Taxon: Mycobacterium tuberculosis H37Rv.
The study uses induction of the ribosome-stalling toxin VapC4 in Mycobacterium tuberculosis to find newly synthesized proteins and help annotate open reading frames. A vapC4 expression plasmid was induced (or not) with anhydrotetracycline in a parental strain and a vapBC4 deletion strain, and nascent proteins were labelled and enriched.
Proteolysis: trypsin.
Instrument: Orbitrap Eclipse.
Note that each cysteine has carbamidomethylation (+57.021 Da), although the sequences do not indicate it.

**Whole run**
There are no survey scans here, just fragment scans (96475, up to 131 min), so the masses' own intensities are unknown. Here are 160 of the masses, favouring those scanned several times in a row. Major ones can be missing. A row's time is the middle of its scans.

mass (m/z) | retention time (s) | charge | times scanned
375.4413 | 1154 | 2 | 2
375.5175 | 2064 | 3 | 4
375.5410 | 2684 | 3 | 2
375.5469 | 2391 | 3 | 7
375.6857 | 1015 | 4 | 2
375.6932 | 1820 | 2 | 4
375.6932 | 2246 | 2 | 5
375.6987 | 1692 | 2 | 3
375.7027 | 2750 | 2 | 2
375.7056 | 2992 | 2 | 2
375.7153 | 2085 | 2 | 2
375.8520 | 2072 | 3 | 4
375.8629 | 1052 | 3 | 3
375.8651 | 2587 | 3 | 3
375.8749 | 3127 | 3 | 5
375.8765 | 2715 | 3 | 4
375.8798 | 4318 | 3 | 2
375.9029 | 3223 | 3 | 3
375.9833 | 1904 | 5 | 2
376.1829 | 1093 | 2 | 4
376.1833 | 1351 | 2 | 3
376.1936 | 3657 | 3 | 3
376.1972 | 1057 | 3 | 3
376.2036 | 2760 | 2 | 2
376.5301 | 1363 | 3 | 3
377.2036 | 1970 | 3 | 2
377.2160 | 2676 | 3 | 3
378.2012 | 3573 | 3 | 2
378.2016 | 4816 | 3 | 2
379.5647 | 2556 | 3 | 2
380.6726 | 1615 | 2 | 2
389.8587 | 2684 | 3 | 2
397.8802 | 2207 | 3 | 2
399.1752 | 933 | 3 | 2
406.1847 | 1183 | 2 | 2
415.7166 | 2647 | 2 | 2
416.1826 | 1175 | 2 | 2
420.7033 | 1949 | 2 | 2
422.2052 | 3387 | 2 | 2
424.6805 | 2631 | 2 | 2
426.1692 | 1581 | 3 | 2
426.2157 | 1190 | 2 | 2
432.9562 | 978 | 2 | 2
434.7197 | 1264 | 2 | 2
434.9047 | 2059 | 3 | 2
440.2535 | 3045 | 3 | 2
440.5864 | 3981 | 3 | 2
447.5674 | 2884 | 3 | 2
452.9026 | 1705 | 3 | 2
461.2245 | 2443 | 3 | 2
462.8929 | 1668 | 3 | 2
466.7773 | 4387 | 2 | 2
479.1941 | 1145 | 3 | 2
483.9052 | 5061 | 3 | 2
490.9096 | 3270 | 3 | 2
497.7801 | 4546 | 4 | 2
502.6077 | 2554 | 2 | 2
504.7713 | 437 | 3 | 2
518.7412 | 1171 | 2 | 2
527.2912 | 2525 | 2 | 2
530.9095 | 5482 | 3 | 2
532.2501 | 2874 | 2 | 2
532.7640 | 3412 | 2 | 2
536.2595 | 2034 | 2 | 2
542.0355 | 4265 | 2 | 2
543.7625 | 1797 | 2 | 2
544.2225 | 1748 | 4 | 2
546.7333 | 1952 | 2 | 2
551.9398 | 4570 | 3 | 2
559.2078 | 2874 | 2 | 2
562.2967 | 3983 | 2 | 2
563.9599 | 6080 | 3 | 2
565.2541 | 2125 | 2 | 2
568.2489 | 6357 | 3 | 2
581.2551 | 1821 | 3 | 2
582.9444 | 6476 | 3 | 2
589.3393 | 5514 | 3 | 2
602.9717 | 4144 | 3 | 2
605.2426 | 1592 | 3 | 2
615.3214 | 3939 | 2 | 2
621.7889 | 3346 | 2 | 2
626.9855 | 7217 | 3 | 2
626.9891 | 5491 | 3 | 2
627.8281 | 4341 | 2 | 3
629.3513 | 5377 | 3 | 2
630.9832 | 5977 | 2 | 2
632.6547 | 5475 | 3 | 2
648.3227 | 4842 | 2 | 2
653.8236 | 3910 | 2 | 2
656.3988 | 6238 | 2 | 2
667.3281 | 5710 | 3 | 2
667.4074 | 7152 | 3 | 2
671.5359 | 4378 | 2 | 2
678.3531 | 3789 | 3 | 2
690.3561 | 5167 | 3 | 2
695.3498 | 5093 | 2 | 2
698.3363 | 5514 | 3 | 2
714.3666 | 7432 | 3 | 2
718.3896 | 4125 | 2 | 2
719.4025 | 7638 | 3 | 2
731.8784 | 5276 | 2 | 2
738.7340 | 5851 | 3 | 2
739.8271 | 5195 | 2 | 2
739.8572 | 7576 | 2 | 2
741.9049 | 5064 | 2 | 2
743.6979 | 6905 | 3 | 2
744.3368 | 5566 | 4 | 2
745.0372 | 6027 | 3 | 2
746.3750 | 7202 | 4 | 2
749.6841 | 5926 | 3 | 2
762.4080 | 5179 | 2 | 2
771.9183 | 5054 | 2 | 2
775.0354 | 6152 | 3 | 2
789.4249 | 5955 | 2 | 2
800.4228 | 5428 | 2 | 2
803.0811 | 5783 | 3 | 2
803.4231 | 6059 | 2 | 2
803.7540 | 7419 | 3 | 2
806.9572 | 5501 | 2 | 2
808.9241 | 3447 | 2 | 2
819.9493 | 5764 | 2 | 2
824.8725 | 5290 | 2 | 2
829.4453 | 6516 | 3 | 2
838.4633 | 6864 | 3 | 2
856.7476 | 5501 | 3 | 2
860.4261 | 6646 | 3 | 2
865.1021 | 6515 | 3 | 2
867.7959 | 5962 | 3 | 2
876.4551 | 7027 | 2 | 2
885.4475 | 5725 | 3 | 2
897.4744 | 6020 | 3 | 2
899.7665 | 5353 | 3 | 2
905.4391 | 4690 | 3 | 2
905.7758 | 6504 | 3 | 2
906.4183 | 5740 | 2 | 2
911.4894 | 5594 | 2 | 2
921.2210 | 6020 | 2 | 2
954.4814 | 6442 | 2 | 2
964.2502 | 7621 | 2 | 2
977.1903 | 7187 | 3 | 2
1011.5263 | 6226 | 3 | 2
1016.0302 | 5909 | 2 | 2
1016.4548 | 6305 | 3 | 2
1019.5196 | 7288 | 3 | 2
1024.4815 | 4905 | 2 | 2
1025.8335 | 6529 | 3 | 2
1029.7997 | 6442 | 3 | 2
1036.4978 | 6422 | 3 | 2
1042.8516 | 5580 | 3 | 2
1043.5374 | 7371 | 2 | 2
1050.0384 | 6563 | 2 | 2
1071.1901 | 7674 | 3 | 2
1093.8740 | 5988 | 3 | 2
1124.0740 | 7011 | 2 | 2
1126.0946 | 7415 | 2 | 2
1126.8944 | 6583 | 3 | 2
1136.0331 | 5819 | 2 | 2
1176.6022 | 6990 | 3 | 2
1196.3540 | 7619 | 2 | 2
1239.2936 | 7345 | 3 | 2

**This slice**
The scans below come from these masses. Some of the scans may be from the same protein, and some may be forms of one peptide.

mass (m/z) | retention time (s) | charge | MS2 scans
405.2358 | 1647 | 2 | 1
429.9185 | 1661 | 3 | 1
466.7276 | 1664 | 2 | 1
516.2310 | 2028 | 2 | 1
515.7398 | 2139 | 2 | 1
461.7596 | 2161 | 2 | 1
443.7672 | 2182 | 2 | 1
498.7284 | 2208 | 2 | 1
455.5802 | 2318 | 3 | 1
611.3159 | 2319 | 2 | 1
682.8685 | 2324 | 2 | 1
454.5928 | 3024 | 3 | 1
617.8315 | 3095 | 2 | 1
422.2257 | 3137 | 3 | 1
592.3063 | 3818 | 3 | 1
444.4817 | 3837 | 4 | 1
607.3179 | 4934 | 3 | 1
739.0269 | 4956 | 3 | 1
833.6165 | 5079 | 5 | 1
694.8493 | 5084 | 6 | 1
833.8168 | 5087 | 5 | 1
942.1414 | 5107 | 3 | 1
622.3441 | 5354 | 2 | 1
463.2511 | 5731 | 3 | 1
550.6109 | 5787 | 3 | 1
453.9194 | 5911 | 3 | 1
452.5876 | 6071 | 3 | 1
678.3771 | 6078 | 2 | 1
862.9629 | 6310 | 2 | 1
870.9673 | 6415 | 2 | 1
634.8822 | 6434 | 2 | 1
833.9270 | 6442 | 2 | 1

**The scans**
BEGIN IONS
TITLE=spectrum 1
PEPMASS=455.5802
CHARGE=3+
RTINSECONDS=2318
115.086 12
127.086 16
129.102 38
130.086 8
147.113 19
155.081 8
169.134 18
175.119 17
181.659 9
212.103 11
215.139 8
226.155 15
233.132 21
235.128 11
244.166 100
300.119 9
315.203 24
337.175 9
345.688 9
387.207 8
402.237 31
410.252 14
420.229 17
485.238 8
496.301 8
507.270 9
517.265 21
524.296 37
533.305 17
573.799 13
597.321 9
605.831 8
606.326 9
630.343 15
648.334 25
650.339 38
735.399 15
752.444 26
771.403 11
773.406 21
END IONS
Explained peaks: y1 147.113 | y2 244.166 | y3 315.203 | y4 402.237 | y5 517.265 | y6 630.343 | y11++ 605.831 | b2 155.081 | b4 410.252 | b5 524.296 | b7 735.399 | y1-H2O 129.102 | y1-NH3 130.086 | y11-NH3++ 597.321 | b5-NH3 507.270 | a2 127.086 | a3 226.155 | a5 496.301 | internal NP 212.103
Best hit: GPVRNPNLDSAPK, probability 99%
Source protein: Replicative DNA helicase DnaB (dnaB, P9WMR3)

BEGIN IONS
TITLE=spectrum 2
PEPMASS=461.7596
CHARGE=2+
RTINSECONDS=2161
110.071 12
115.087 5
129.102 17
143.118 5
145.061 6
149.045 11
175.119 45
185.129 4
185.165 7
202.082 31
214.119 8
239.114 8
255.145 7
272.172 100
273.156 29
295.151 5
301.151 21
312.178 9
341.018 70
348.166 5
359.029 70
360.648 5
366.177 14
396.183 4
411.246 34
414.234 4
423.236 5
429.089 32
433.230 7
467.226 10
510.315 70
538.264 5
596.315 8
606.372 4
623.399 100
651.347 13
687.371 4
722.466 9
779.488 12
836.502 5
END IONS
Explained peaks: y1 175.119 | y2 272.172 | b2 185.129 | b4 423.236 | b6 651.347 | y2-NH3 255.145 | internal HLD 366.177 | internal THLD 467.226 | immonium H 110.071
Best hit: LATHLDPR, probability 99%
Source protein: Conserved protein (Rv0464c, O53749)
Probable second peptide in the scan: SGGVIVVHR [z=2] - b2 145.061 | b3 202.082 | b4 301.151 | y2 312.178 | y3 411.246 | b5 414.234 | y4 510.315 | y5 623.399 | y6 722.466 | y7 779.488

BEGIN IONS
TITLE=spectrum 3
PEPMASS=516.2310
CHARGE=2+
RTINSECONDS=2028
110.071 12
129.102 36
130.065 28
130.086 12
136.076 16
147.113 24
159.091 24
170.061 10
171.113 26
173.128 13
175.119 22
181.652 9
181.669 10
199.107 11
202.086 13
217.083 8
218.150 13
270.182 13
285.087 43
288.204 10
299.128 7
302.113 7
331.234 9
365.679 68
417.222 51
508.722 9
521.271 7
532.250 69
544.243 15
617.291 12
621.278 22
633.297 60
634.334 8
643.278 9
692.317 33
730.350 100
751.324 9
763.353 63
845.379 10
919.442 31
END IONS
Explained peaks: y1 175.119 | y4 417.222 | y5 532.250 | y6 633.297 | y7 730.350 | y7++ 365.679 | y8 845.379 | b2 302.113 | internal PT-CO 171.113 | internal PT 199.107 | internal TN(+0.98) 217.083 | immonium W 159.091
Best hit: WDPTN(+0.98)GQGR, probability 99%
Source protein: Replicative DNA helicase DnaB (dnaB, P9WMR3)

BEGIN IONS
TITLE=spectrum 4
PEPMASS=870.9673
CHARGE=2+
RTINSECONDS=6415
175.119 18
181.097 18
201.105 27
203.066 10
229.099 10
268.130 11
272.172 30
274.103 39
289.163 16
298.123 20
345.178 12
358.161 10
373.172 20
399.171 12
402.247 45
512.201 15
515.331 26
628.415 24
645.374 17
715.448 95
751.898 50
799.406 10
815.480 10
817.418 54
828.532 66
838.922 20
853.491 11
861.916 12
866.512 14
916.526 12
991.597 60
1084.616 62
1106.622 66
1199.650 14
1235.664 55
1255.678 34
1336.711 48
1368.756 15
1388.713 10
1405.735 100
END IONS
Explained peaks: y6 645.374 | y8 815.480 | y9 916.526 | y11 1084.616 | y13 1255.678 | y14 1368.756 | b2 203.066 | b3 274.103 | b4 373.172 | a4 345.178
Best hit: SDAVLGNPATAVAWLAGK, probability 90%
Source protein: Probable hydratase (hsaE, I6XHH5)
Probable second peptide in the scan: M(+15.99)PCTEDYLSLILNR [z=2] - y1 175.119 | y2 289.163 | y3 402.247 | y4 515.331 | y5 628.415 | y6 715.448 | y7 828.532 | y8 991.597 | y9 1106.622 | y10 1235.664 | y11 1336.711

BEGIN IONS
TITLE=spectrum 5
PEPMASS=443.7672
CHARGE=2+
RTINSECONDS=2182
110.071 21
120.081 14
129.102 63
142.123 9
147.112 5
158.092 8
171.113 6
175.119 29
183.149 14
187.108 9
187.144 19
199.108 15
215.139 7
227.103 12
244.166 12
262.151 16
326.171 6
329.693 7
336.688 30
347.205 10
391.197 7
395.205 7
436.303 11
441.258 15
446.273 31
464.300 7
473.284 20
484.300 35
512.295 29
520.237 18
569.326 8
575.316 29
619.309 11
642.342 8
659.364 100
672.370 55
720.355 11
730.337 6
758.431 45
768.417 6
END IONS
Explained peaks: y1 175.119 | y4 473.284 | y5 659.364 | y6 758.431 | y1-NH3 158.092 | y5-NH3 642.342
Best hit: KVWAQVR, probability 99%
Source protein: Replicative DNA helicase DnaB (dnaB, P9WMR3)
Probable second peptide in the scan: RLGGGAPTVEESR [z=3] - y2 262.151 | y3 391.197 | b5 441.258 | b6 512.295 | y4 520.237 | y5 619.309 | y6 720.355

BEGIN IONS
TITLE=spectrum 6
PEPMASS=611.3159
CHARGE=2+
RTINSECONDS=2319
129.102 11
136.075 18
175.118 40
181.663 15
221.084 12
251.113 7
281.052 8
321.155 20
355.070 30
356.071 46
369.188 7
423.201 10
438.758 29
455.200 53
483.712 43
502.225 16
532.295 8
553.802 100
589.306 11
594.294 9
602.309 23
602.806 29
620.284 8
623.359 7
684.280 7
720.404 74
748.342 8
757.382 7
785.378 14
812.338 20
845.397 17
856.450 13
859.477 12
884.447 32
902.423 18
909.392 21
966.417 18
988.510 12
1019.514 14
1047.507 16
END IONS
Explained peaks: y1 175.118 | y5 623.359 | y6 720.404 | y7++ 438.758 | y9++ 553.802 | b4 502.225 | b7 785.378 | b8 884.447 | b9 1047.507 | y2-NH3 321.155 | y7-NH3 859.477 | y8-NH3 988.510 | a7 757.382 | a8 856.450 | a9 1019.514 | prec-H2O++ 602.309 | prec-NH3++ 602.806 | immonium Y 136.075
Best hit: DTERPSVVYR, probability 99%
Source protein: Ribosome hibernation promotion factor (hpf, O05886)
Probable second peptide in the scan: VGVGPGAM(+15.99)CTTR [z=2] - y5 684.280 | y7 812.338 | y8 909.392 | y9 966.417

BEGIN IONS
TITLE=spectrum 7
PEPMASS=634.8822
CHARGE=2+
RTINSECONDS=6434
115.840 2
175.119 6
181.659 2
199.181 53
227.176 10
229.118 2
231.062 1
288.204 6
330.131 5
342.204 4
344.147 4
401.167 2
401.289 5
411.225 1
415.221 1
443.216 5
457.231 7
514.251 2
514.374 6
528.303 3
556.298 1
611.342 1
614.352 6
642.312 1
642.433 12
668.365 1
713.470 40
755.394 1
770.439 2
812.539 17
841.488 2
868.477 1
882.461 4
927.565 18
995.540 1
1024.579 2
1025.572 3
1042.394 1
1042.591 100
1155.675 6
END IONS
Explained peaks: y1 175.119 | y2 288.204 | y3 401.289 | y4 514.374 | y5 642.433 | y6 713.470 | y7 812.539 | y8 927.565 | y9 1042.591 | y10 1155.675 | b2 227.176 | b3 342.204 | b4 457.231 | b5 556.298 | b7 755.394 | b8 868.477 | y9-H2O 1024.579 | y9-NH3 1025.572 | a2 199.181 | a5 528.303 | internal ID 229.118 | internal DD 231.062 | internal DDV 330.131 | internal IDD 344.147 | internal DDVA 401.167 | internal IDDV 443.216
Best hit: LIDDVAQLLLR, probability 99%
Source protein: Replicative DNA helicase DnaB (dnaB, P9WMR3)
Probable second peptide in the scan: TPVEAIGVDLVAGADTSVAGVPELAGK [z=4] - b6 611.342 | y6 614.352 | b7 668.365 | y8 770.439 | b9 882.461 | b10 995.540

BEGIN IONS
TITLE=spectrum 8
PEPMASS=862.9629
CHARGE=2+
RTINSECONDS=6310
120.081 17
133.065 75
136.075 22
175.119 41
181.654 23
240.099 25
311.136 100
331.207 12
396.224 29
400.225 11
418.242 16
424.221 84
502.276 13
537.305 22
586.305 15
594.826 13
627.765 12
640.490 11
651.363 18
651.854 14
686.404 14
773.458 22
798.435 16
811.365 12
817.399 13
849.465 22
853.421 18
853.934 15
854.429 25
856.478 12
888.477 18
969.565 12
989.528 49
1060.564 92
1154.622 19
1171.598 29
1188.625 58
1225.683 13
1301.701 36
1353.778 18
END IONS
Explained peaks: y1 175.119 | y3 418.242 | y6 773.458 | y7 888.477 | y8 989.528 | y9 1060.564 | y10 1188.625 | y11 1301.701 | y11++ 651.363 | b2 240.099 | b3 311.136 | b4 424.221 | b5 537.305 | y10-NH3 1171.598 | y10-NH3++ 586.305 | y14-H2O++ 798.435 | a4 396.224
Best hit: (-17.03)-QQALLQATDELIKDR, probability 99%
Source protein: Conserved protein (Rv0464c, O53749)

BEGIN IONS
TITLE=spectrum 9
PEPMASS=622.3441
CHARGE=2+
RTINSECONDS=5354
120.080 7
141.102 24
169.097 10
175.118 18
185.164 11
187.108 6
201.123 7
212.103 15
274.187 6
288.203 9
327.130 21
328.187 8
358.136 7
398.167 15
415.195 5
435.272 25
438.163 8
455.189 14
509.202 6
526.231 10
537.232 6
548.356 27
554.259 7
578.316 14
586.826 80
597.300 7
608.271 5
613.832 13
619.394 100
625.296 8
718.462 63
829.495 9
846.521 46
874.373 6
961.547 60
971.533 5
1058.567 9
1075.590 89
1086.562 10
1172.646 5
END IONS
Explained peaks: y1 175.118 | y2 288.203 | y3 435.272 | y4 548.356 | y5 619.394 | y6 718.462 | y7 846.521 | y8 961.547 | y9 1075.590 | y10 1172.646 | y10++ 586.826 | b2 169.097 | b4 398.167 | b5 526.231 | b6 625.296 | y7-NH3 829.495 | y9-NH3 1058.567 | y10-NH3++ 578.316 | b5-NH3 509.202 | b6-NH3 608.271 | a2 141.102 | a6 597.300 | prec-NH3++ 613.832 | internal PN 212.103 | internal PND 327.130 | internal NDQ 358.136 | internal PNDQ 455.189 | internal PNDQV 554.259 | immonium F 120.080
Best hit: APNDQVALFLR, probability 99%
Source protein: Replicative DNA helicase DnaB (dnaB, P9WMR3)

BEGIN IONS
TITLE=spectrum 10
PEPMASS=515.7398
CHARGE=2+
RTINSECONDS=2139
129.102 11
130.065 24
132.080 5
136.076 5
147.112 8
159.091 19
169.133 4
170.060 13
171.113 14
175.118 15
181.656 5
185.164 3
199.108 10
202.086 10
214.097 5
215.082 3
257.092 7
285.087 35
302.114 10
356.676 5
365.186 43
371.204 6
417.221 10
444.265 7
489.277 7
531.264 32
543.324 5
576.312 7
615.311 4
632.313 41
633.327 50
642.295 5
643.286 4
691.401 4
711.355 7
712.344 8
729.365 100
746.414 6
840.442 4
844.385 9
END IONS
Compared with scan 3, this peptide measures about 0.98 Da lighter. The peaks in common include scan 3's b2, y1 and y4. Shifted by that mass, divided by the ion's charge: that scan's y5 to 531.264, y6 to 632.313, y7 to 729.365, y7++ to 365.186, y8 to 844.385.
Explained peaks: y1 175.118 | y4 417.221 | y5 531.264 | y6 632.313 | y7 729.365 | y7++ 365.186 | y8 844.385 | b2 302.114 | y7-H2O 711.355 | y7-NH3 712.344 | y7-NH3++ 356.676 | internal PT-CO 171.113 | internal PT 199.108 | immonium W 159.091
Best hit: WDPTNGQGR, probability 99%
Source protein: Replicative DNA helicase DnaB (dnaB, P9WMR3)

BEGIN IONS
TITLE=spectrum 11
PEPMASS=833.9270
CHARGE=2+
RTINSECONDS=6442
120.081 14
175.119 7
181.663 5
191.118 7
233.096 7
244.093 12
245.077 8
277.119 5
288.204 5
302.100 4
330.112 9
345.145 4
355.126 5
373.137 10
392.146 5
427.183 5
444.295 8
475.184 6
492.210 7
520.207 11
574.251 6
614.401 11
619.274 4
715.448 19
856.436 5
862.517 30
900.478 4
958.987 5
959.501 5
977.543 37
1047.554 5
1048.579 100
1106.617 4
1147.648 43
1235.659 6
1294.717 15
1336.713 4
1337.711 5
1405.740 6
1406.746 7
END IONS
Explained peaks: y1 175.119 | y4 444.295 | y6 614.401 | y7 715.448 | y8 862.517 | y9 977.543 | y10 1048.579 | y11 1147.648 | y12 1294.717 | b3 244.093 | b4 373.137 | b5 520.207 | b6 619.274 | y13-H2O 1405.740 | y13-NH3 1406.746 | b4-H2O 355.126 | a5 492.210 | internal DE 245.077 | internal EF 277.119 | internal GDE 302.100 | internal DEF 392.146 | immonium F 120.081
Best hit: AGDEFVADFTGLGLVR, probability 99%
Source protein: Probable hydratase (hsaE, I6XHH5)

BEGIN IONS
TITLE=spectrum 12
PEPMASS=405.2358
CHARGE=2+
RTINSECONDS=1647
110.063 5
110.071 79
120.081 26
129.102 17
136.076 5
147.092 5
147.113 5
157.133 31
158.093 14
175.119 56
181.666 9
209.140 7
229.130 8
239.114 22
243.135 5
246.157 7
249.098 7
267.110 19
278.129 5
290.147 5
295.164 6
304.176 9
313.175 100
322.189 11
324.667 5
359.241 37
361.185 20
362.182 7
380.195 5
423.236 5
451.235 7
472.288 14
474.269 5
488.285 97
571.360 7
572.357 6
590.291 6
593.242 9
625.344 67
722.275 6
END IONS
Explained peaks: y1 175.119 | y2 246.157 | y3 359.241 | y4 488.285 | y5 625.344 | y5++ 313.175 | b3 322.189 | b4 451.235 | y1-NH3 158.093 | y2-NH3 229.130 | b3-H2O 304.176 | a2 157.133 | a4 423.236 | internal HE-CO 239.114 | internal EL 243.135 | internal HE-H2O 249.098 | internal HE 267.110 | internal IHE-H2O 362.182 | internal IHE 380.195 | immonium H 110.071
Best hit: AIHELAR, probability 85%; or none of these, probability 15%
Source protein: Replicative DNA helicase DnaB (dnaB, P9WMR3)

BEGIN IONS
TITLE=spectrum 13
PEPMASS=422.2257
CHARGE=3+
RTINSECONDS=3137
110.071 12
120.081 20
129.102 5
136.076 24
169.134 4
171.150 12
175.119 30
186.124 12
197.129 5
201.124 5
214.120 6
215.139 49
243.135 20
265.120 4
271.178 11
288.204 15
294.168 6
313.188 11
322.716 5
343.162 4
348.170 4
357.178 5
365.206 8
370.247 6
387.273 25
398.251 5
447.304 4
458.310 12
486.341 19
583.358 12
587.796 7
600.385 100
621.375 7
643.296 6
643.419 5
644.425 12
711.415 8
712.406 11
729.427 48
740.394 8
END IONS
Explained peaks: y1 175.119 | y2 288.204 | y4 458.310 | y5 621.375 | b2 294.168 | b3 365.206 | b5 643.296 | y2-NH3 271.178 | immonium H 110.071 | immonium Y 136.076
Best hit: RHAYDYGLIR isolated at M+1, probability 99%
Source protein: Ribosome hibernation promotion factor (hpf, O05886)

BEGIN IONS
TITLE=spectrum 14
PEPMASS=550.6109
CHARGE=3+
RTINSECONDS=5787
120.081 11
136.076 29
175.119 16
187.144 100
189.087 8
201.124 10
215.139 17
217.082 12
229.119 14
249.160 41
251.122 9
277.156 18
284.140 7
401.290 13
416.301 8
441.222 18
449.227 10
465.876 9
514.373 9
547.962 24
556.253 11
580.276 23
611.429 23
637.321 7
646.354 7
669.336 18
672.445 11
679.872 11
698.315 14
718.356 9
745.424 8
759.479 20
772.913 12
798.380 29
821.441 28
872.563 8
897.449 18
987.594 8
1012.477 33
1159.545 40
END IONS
Explained peaks: y1 175.119 | y3 441.222 | y4 556.253 | y5 669.336 | y6 798.380 | y7 897.449 | y7++ 449.227 | y8 1012.477 | y9 1159.545 | y9++ 580.276 | y11++ 718.356 | b2 215.139 | a2 187.144 | internal IY-CO 249.160 | internal IY 277.156 | immonium F 120.081 | immonium Y 136.076
Best hit: TIYLFDVELDHER, probability 99%
Source protein: Ribosome hibernation promotion factor (hpf, O05886)
Probable second peptide in the scan: LDISGILITR [z=2] - b2 229.119 | y6 672.445 | y7 759.479 | y8 872.563 | y9 987.594

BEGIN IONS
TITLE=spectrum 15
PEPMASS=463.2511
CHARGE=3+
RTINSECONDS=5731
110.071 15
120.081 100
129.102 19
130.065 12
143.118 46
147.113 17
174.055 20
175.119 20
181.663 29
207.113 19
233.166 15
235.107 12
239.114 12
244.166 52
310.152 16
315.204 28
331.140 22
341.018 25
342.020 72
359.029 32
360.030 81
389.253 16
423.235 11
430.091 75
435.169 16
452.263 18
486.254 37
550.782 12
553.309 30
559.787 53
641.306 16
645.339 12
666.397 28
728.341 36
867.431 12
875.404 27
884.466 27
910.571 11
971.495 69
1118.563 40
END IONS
Explained peaks: y1 147.113 | y2 244.166 | y3 315.204 | y4 452.263 | y5 553.309 | y6 666.397 | y7 884.466 | y8 971.495 | y8++ 486.254 | y9 1118.563 | y9++ 559.787 | y7-NH3 867.431 | y9-H2O++ 550.782 | a2 129.102 | internal FS-CO 207.113 | internal FS 235.107 | internal TH 239.114 | internal THA 310.152 | internal ITHA 423.235 | immonium H 110.071 | immonium F 120.081
Best hit: VGIFSW(+31.99)ITHAPK, probability 90%
Source protein: Replicative DNA helicase DnaB (dnaB, P9WMR3)

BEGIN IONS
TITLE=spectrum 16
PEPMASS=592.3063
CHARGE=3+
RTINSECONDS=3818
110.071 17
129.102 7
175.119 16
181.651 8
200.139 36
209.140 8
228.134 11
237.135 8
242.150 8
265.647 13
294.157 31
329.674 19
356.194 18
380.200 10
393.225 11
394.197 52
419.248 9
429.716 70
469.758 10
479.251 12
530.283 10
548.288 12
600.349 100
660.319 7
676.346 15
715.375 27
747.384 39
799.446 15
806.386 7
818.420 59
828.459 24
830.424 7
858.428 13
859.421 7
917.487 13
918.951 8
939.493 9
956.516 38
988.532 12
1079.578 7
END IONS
Explained peaks: y1 175.119 | y3 419.248 | y4 548.288 | y5 676.346 | y6 747.384 | y7 818.420 | y8 917.487 | y9 988.532 | b2 237.135 | b3 294.157 | b4 393.225 | b5 530.283 | b5++ 265.647 | b7++ 329.674 | b8++ 394.197 | b9 858.428 | b9++ 429.716 | b10++ 479.251 | a2 209.140 | a9 830.424 | internal AVA 242.150 | immonium H 110.071
Best hit: HVGVHGAEAVAAQEMLR, probability 99%
Source protein: Replicative DNA helicase DnaB (dnaB, P9WMR3)
Probable second peptide in the scan: LGGGAPTLAEAAR [z=2] - b3 228.134 | b5 356.194 | y8 828.459 | y10 956.516

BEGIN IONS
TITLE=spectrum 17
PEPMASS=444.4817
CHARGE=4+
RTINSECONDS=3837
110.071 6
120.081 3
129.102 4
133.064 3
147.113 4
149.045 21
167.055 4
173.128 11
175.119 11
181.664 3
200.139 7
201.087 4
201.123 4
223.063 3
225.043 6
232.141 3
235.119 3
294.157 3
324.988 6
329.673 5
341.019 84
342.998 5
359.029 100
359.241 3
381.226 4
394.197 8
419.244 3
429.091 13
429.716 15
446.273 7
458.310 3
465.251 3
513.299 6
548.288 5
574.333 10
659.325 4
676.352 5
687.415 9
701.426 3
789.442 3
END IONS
The same neutral mass as scan 16, at another charge and at about the same time. Recurring here: scan 16's b3, b7++, b8++, b9++, y1, y3, y4 and y5.
Explained peaks: y1 175.119 | y3 419.244 | y4 548.288 | y5 676.352 | b3 294.157 | b7++ 329.673 | b8++ 394.197 | b9++ 429.716 | y5-NH3 659.325 | immonium H 110.071
Best hit: HVGVHGAEAVAAQEMLR, probability 99%
Source protein: Replicative DNA helicase DnaB (dnaB, P9WMR3)

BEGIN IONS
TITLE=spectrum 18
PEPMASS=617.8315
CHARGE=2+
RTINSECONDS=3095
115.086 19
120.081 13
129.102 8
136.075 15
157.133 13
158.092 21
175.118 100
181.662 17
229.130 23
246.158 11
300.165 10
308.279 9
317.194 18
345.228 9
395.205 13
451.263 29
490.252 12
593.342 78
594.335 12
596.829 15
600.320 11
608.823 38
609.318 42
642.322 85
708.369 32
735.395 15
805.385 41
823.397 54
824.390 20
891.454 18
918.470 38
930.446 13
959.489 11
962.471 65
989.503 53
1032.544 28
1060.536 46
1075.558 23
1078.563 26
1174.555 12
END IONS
Explained peaks: y1 175.118 | y2 246.158 | y3 317.194 | y5 593.342 | y6 708.369 | y7 823.397 | y8++ 490.252 | b6 642.322 | b7 805.385 | b8 918.470 | b9 989.503 | b10 1060.536 | y1-NH3 158.092 | y2-NH3 229.130 | y3-NH3 300.165 | y8-NH3 962.471 | y9-NH3 1075.558 | a2 115.086 | a10 1032.544 | prec-H2O++ 608.823 | prec-NH3++ 609.318 | immonium Y 136.075
Best hit: AAIRDDYLAAR, probability 99%
Source protein: Replicative DNA helicase DnaB (dnaB, P9WMR3)

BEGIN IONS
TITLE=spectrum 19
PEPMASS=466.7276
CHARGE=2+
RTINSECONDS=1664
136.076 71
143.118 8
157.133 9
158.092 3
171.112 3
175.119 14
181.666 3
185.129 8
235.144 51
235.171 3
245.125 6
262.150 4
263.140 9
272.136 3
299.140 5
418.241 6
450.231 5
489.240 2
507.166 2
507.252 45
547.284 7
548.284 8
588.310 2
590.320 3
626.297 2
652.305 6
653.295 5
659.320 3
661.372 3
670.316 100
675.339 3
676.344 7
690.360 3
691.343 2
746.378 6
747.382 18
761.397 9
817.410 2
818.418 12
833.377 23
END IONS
Explained peaks: y1 175.119 | y2 262.150 | y4 450.231 | y5 507.252 | y6 670.316 | y7 833.377 | b2 263.140 | y1-NH3 158.092 | y5-H2O 489.240 | y6-H2O 652.305 | b2-H2O 245.125 | b6-H2O 653.295 | a2 235.144 | immonium Y 136.076
Best hit: VYYGSTSR, probability 99%
Source protein: Replicative DNA helicase DnaB (dnaB, P9WMR3)
Probable second peptide in the scan: LAAQEGVSR [z=2] - b2 185.129 | y4 418.241 | y5 547.284 | y6 675.339 | y7 746.378

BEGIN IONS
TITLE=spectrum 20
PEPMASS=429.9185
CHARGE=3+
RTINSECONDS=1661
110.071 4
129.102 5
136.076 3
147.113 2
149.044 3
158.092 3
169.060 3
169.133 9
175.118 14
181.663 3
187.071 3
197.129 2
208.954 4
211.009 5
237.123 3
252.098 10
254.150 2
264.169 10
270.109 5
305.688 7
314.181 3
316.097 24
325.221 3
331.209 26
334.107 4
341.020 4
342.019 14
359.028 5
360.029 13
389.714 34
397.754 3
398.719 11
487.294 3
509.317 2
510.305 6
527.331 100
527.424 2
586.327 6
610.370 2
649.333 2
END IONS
Explained peaks: none
Best hit: unknown

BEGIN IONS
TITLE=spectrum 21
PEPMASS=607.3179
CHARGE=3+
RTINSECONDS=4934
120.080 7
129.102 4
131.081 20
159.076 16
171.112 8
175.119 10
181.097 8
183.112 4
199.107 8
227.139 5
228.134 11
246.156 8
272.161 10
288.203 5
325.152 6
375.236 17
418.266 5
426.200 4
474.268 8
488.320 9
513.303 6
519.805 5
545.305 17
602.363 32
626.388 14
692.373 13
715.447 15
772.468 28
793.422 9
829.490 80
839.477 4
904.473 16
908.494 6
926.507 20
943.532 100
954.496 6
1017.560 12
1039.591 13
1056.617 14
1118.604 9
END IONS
Explained peaks: y1 175.119 | y2 246.156 | y4 474.268 | y5 545.305 | y6 692.373 | y7 793.422 | b5 513.303 | b6 626.388 | b4-NH3++ 199.107 | immonium F 120.080
Best hit: KGDIVLPGSCTFAVEAR, probability 99%
Source protein: Probable hydratase (hsaE, I6XHH5)
Probable second peptide in the scan: SALNGGLNLSIR [z=2] - b2 159.076 | b3 272.161 | y2 288.203 | y3 375.236 | y4 488.320 | y5 602.363 | y6 715.447 | y7 772.468 | y8 829.490 | y9 943.532 | y10 1056.617

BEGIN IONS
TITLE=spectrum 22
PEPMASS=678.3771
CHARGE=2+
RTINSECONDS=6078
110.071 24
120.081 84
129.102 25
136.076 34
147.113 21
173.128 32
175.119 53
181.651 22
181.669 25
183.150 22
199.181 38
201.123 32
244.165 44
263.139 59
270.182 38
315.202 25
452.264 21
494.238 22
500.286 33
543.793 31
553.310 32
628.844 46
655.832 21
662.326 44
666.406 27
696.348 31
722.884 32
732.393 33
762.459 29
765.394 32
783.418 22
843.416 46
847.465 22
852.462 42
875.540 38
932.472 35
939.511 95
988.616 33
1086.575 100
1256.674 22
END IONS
Compared with scan 15, this peptide measures about 31.99 Da lighter. Recurring here: scan 15's y1, y2, y3, y4, y5 and y6. Moved by the same mass, divided by the ion's charge: that scan's y7 to 852.462, y8 to 939.511, y9 to 1086.575, y9++ to 543.793.
Explained peaks: y1 147.113 | y2 244.165 | y3 315.202 | y4 452.264 | y5 553.310 | y6 666.406 | y7 852.462 | y8 939.511 | y9 1086.575 | y9++ 543.793 | y11 1256.674 | y11++ 628.844 | b3 270.182 | a2 129.102 | immonium H 110.071 | immonium F 120.081
Best hit: VGIFSWITHAPK, probability 99%
Source protein: Replicative DNA helicase DnaB (dnaB, P9WMR3)

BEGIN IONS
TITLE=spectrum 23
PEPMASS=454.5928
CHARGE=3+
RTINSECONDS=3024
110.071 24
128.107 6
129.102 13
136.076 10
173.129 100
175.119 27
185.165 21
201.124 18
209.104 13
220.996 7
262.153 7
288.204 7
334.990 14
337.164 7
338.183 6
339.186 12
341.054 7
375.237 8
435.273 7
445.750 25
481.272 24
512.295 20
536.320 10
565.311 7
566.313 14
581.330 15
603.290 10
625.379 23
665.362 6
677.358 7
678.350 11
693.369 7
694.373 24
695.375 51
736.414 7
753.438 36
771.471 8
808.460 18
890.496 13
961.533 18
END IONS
Explained peaks: y1 175.119 | y2 262.153 | y3 375.237 | y4 512.295 | y5 625.379 | y6 753.438 | y7 890.496 | y7++ 445.750 | y8 961.533 | y8++ 481.272 | y10++ 581.330 | b2 201.124 | y6-NH3 736.414 | a2 173.129 | internal AH 209.104 | internal AHQ 337.164 | internal HLS 338.183 | immonium H 110.071
Best hit: TVTVAHQLHLSR, probability 99%
Source protein: Replicative DNA helicase DnaB (dnaB, P9WMR3)

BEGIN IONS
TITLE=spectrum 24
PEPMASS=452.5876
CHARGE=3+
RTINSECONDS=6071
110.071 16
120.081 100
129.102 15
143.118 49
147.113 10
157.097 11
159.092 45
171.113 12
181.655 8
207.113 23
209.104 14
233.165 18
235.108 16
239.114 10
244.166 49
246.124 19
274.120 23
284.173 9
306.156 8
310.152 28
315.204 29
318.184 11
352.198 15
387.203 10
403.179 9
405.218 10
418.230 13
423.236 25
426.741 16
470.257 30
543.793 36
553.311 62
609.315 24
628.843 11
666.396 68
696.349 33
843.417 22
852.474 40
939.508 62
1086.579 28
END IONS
The same neutral mass as scan 22, at another charge and at about the same time. The peaks in common include that scan's y3, y5, y6, y7, y8, y9, y9++ and y11++.
Explained peaks: y1 147.113 | y2 244.166 | y3 315.204 | y5 553.311 | y6 666.396 | y7 852.474 | y7++ 426.741 | y8 939.508 | y8++ 470.257 | y9 1086.579 | y9++ 543.793 | y11++ 628.843 | b2 157.097 | y7-NH3++ 418.230 | a2 129.102 | internal GI-CO 143.118 | internal GI 171.113 | internal FS-CO 207.113 | internal HA 209.104 | internal FS 235.108 | internal TH 239.114 | internal SW-CO 246.124 | internal SW 274.120 | internal HAP 306.156 | internal THA 310.152 | internal GIF 318.184 | internal ITH 352.198 | internal SWI 387.203 | internal GIFS 405.218 | internal ITHA 423.236 | immonium H 110.071 | immonium F 120.081 | immonium W 159.092
Best hit: VGIFSWITHAPK, probability 99%
Source protein: Replicative DNA helicase DnaB (dnaB, P9WMR3)

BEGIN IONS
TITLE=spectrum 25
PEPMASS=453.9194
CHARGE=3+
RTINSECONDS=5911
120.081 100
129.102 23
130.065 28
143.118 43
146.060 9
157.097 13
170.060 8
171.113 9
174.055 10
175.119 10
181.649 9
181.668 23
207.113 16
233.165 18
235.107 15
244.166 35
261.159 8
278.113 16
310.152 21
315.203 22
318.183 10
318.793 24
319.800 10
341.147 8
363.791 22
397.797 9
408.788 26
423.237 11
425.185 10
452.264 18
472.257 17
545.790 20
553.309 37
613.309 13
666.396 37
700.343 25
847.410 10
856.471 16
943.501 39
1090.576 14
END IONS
Against scan 24, the neutral mass is about 4.00 Da heavier. The peaks in common include that scan's b2, y2, y3, y5 and y6. Shifted by that mass, divided by the ion's charge: scan 24's y7 to 856.471, y8 to 943.501, y8++ to 472.257, y9 to 1090.576, y9++ to 545.790.
Explained peaks: y2 244.166 | y3 315.203 | y4 452.264 | y5 553.309 | y6 666.396 | y7 856.471 | y8 943.501 | y8++ 472.257 | y9 1090.576 | y9++ 545.790 | b2 157.097 | a2 129.102 | internal GI-CO 143.118 | internal GI 171.113 | internal FS-CO 207.113 | internal IF-CO 233.165 | internal FS 235.107 | internal IF 261.159 | internal SW(+3.99) 278.113 | internal THA 310.152 | internal GIF 318.183 | internal ITHA 423.237 | internal FSW(+3.99) 425.185 | immonium F 120.081
Best hit: VGIFSW(+3.99)ITHAPK, probability 90%
Source protein: Replicative DNA helicase DnaB (dnaB, P9WMR3)

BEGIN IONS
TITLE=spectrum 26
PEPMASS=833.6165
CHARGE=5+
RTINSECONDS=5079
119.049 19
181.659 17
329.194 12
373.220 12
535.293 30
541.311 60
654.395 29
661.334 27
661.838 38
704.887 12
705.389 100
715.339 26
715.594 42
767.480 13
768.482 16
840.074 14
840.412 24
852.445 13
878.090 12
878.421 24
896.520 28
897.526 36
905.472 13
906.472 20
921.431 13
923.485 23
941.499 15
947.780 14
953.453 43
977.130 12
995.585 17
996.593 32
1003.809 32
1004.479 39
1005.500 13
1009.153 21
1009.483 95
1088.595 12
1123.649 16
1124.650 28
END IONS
Explained peaks: y3 329.194 | y10++ 535.293 | y12++ 661.334 | y28+++ 1009.153 | b10 941.499 | y16-H2O++ 878.421 | b9-H2O 852.445 | b10-H2O 923.485 | y12++ 13C 661.838
Best hit: TPVSLAEATAVVPAPENGFNTRPAEAHDHDGAVVEREPGR, probability 60%; or none of these, probability 40%
Source protein: Ribosome hibernation promotion factor (hpf, O05886), if the peptide is right
Probable second peptide in the scan: AADPGMQVEILPAPTR [z=2] - y3 373.220 | y5 541.311 | y6 654.395 | y7 767.480 | y8 896.520 | y9 995.585 | y10 1123.649

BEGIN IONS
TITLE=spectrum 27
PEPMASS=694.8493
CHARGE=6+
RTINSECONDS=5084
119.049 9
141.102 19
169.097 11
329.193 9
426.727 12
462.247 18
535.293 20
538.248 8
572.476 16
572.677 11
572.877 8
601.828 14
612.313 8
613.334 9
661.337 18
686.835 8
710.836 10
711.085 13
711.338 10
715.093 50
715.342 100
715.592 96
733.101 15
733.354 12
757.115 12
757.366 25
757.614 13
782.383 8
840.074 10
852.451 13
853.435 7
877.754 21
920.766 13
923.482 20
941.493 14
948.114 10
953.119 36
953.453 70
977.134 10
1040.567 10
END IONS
Explained peaks: y3 329.193 | y10++ 535.293 | y12++ 661.337 | y24+++ 877.754 | y25+++ 920.766 | y26+++ 953.119 | b10 941.493 | b11 1040.567 | b9-H2O 852.451 | b10-H2O 923.482 | y26+++ 13C 953.453
Best hit: TPVSLAEATAVVPAPENGFNTRPAEAHDHDGAVVEREPGR, probability 60%; or none of these, probability 40%
Source protein: Ribosome hibernation promotion factor (hpf, O05886), if the peptide is right

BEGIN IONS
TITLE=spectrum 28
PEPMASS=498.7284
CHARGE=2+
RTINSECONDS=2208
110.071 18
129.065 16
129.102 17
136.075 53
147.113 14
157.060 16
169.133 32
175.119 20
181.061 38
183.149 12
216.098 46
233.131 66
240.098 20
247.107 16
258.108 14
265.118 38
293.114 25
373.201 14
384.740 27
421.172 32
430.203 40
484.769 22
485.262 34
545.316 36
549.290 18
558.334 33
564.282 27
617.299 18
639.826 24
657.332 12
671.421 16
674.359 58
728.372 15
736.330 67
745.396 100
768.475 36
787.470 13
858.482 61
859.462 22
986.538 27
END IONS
Explained peaks: y1 147.113 | y5 564.282 | y7 736.330 | y1-H2O 129.102 | a2 233.131
Best hit: M(+15.99)IGDGSCLK, probability 90%
Source protein: Replicative DNA helicase DnaB (dnaB, P9WMR3)
Probable second peptide in the scan: SQYEQLAEQNRK [z=3] - b2 216.098 | y4 545.316 | y5 674.359 | y6 745.396 | y7 858.482 | y8 986.538

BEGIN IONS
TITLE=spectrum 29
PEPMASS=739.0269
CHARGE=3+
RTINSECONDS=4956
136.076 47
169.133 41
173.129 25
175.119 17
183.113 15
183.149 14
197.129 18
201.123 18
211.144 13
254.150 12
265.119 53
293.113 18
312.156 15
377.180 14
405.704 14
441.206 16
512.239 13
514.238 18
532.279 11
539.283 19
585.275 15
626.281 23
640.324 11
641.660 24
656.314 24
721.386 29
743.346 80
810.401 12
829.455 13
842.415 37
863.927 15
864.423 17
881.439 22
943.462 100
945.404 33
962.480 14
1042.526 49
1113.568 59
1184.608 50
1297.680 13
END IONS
Explained peaks: y1 175.119 | y3 377.180 | y4 514.238 | y5 585.275 | y6 656.314 | y7 743.346 | y8 842.415 | y9 943.462 | y10 1042.526 | y11 1113.568 | y12 1184.608 | y13 1297.680 | y17++ 863.927 | y19+++ 641.660 | b2 293.113 | a2 265.119 | internal PV-CO 169.133 | internal VT-CO 173.129 | internal VT-H2O 183.113 | internal PV 197.129 | internal VT 201.123 | internal PVD 312.156 | internal PVDEA 512.239 | internal PVDEAN 626.281 | immonium Y 136.076 | y17++ 13C 864.423
Best hit: YEPVDEANLAAVTVSAAHSDR, probability 99%
Source protein: Replicative DNA helicase DnaB (dnaB, P9WMR3)

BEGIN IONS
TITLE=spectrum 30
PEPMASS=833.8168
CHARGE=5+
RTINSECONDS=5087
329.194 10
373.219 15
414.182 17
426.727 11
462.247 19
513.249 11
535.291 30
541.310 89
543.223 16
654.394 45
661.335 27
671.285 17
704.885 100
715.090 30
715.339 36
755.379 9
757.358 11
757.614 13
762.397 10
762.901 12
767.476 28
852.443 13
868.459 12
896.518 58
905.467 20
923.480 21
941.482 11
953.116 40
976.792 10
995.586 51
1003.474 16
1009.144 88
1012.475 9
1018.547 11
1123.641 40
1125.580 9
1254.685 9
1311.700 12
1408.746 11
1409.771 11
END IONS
Explained peaks: y3 329.194 | y10++ 535.291 | y12++ 661.335 | y26+++ 953.116 | y27+++ 976.792 | y28+++ 1009.144 | b10 941.482 | b9-H2O 852.443 | b10-H2O 923.480
Best hit: TPVSLAEATAVVPAPENGFNTRPAEAHDHDGAVVEREPGR isolated at M+1, probability 55%; or none of these, probability 45%
Source protein: Ribosome hibernation promotion factor (hpf, O05886), if the peptide is right

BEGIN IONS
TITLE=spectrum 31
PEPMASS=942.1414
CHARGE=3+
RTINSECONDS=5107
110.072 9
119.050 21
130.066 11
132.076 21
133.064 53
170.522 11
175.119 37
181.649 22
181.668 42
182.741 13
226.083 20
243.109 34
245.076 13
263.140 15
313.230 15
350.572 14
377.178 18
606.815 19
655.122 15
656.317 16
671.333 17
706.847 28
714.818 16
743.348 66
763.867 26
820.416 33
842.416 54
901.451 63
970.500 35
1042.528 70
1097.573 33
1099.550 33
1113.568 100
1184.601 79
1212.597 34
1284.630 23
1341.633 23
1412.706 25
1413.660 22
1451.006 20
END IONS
Explained peaks: y1 175.119 | y3 377.178 | y6 656.317 | y7 743.348 | y8 842.416 | y10 1042.528 | y11 1113.568 | y12 1184.601 | b2 243.109 | b7 901.451 | b9 1097.573 | b10 1212.597 | b10++ 606.815 | b11 1341.633 | b11++ 671.333 | b12 1412.706 | b12++ 706.847 | b13++ 763.867 | b14++ 820.416 | b2-NH3 226.083 | internal DE 245.076 | immonium H 110.072
Best hit: NQPIRYEPVDEANLAAVTVSAAHSDR isolated at M+1, probability 99%
Source protein: Replicative DNA helicase DnaB (dnaB, P9WMR3)

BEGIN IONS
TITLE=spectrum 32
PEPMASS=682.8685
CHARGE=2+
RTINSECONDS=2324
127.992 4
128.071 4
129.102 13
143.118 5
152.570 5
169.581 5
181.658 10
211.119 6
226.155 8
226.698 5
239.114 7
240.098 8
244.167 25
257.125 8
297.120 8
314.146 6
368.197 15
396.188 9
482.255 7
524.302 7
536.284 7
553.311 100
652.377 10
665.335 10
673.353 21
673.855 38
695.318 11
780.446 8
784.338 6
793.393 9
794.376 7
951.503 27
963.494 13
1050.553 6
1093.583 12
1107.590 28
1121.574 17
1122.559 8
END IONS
Explained peaks: y2 244.167 | b5 524.302 | b7++ 368.197 | b9 963.494 | b9++ 482.255 | b10 1050.553 | b11 1121.574 | y1-H2O 129.102 | y10-H2O 1093.583 | a3 226.155 | prec-H2O++ 673.855
Best hit: GPVRNPNLDSAPK, probability 90%
Source protein: Replicative DNA helicase DnaB (dnaB, P9WMR3)

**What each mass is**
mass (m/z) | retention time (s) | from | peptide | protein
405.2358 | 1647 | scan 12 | AIHELAR | dnaB
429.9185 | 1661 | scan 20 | unassigned | -
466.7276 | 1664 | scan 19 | VYYGSTSR | dnaB
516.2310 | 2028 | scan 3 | WDPTN(+0.98)GQGR | dnaB
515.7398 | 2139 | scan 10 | WDPTNGQGR | dnaB
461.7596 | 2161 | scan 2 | LATHLDPR | Conserved protein (O53749)
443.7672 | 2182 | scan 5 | KVWAQVR | dnaB
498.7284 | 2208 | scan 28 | M(+15.99)IGDGSCLK | dnaB
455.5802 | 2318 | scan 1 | GPVRNPNLDSAPK | dnaB
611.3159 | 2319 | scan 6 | DTERPSVVYR | hpf
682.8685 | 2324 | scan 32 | GPVRNPNLDSAPK | dnaB
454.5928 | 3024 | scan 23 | TVTVAHQLHLSR | dnaB
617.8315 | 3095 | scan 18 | AAIRDDYLAAR | dnaB
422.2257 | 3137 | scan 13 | RHAYDYGLIR isolated at M+1 | hpf
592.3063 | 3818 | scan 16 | HVGVHGAEAVAAQEMLR | dnaB
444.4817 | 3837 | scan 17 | HVGVHGAEAVAAQEMLR | dnaB
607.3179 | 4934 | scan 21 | KGDIVLPGSCTFAVEAR | hsaE
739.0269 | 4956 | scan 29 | YEPVDEANLAAVTVSAAHSDR | dnaB
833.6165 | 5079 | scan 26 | TPVSLAEATAVVPAPENGFNTRPAEAHDHDGAVVEREPGR (uncertain) | hpf, if the peptide is right
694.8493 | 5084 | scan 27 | TPVSLAEATAVVPAPENGFNTRPAEAHDHDGAVVEREPGR (uncertain) | hpf, if the peptide is right
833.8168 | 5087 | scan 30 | TPVSLAEATAVVPAPENGFNTRPAEAHDHDGAVVEREPGR isolated at M+1 (uncertain) | hpf, if the peptide is right
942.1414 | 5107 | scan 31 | NQPIRYEPVDEANLAAVTVSAAHSDR isolated at M+1 | dnaB
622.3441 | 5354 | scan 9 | APNDQVALFLR | dnaB
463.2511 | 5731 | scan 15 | VGIFSW(+31.99)ITHAPK | dnaB
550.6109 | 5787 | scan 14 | TIYLFDVELDHER | hpf
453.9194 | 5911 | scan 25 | VGIFSW(+3.99)ITHAPK | dnaB
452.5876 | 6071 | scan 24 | VGIFSWITHAPK | dnaB
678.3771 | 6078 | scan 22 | VGIFSWITHAPK | dnaB
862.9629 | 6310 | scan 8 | (-17.03)-QQALLQATDELIKDR | Conserved protein (O53749)
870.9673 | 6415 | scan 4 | SDAVLGNPATAVAWLAGK | hsaE
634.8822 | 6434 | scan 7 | LIDDVAQLLLR | dnaB
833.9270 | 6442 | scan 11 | AGDEFVADFTGLGLVR | hsaE

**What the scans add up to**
- Scans 1, 3, 5, 7, 9, 10, 12, 15, 16, 17, 18, 19, 22, 23, 24, 25, 28, 29, 31 and 32: 14 peptides of Replicative DNA helicase DnaB (dnaB, P9WMR3). These scans cover residues 518-563, 608-618, 629-645, 647-669, 692-708, 712-731, 770-776 and 857-868 of its 874 residues.
- Scans 2 and 8: 2 peptides of Conserved protein (Rv0464c, O53749). These scans cover residues 129-143 and 153-160 of its 190 residues.
- Scans 4, 11 and 21: 3 peptides of Probable hydratase (hsaE, I6XHH5). These scans cover residues 198-215 and 225-257 of its 261 residues.
- Scans 6, 13 and 14: 3 peptides of Ribosome hibernation promotion factor (hpf, O05886). These scans cover residues 51-63 and 198-217 of its 219 residues. Scans 26, 27 and 30 may belong here too.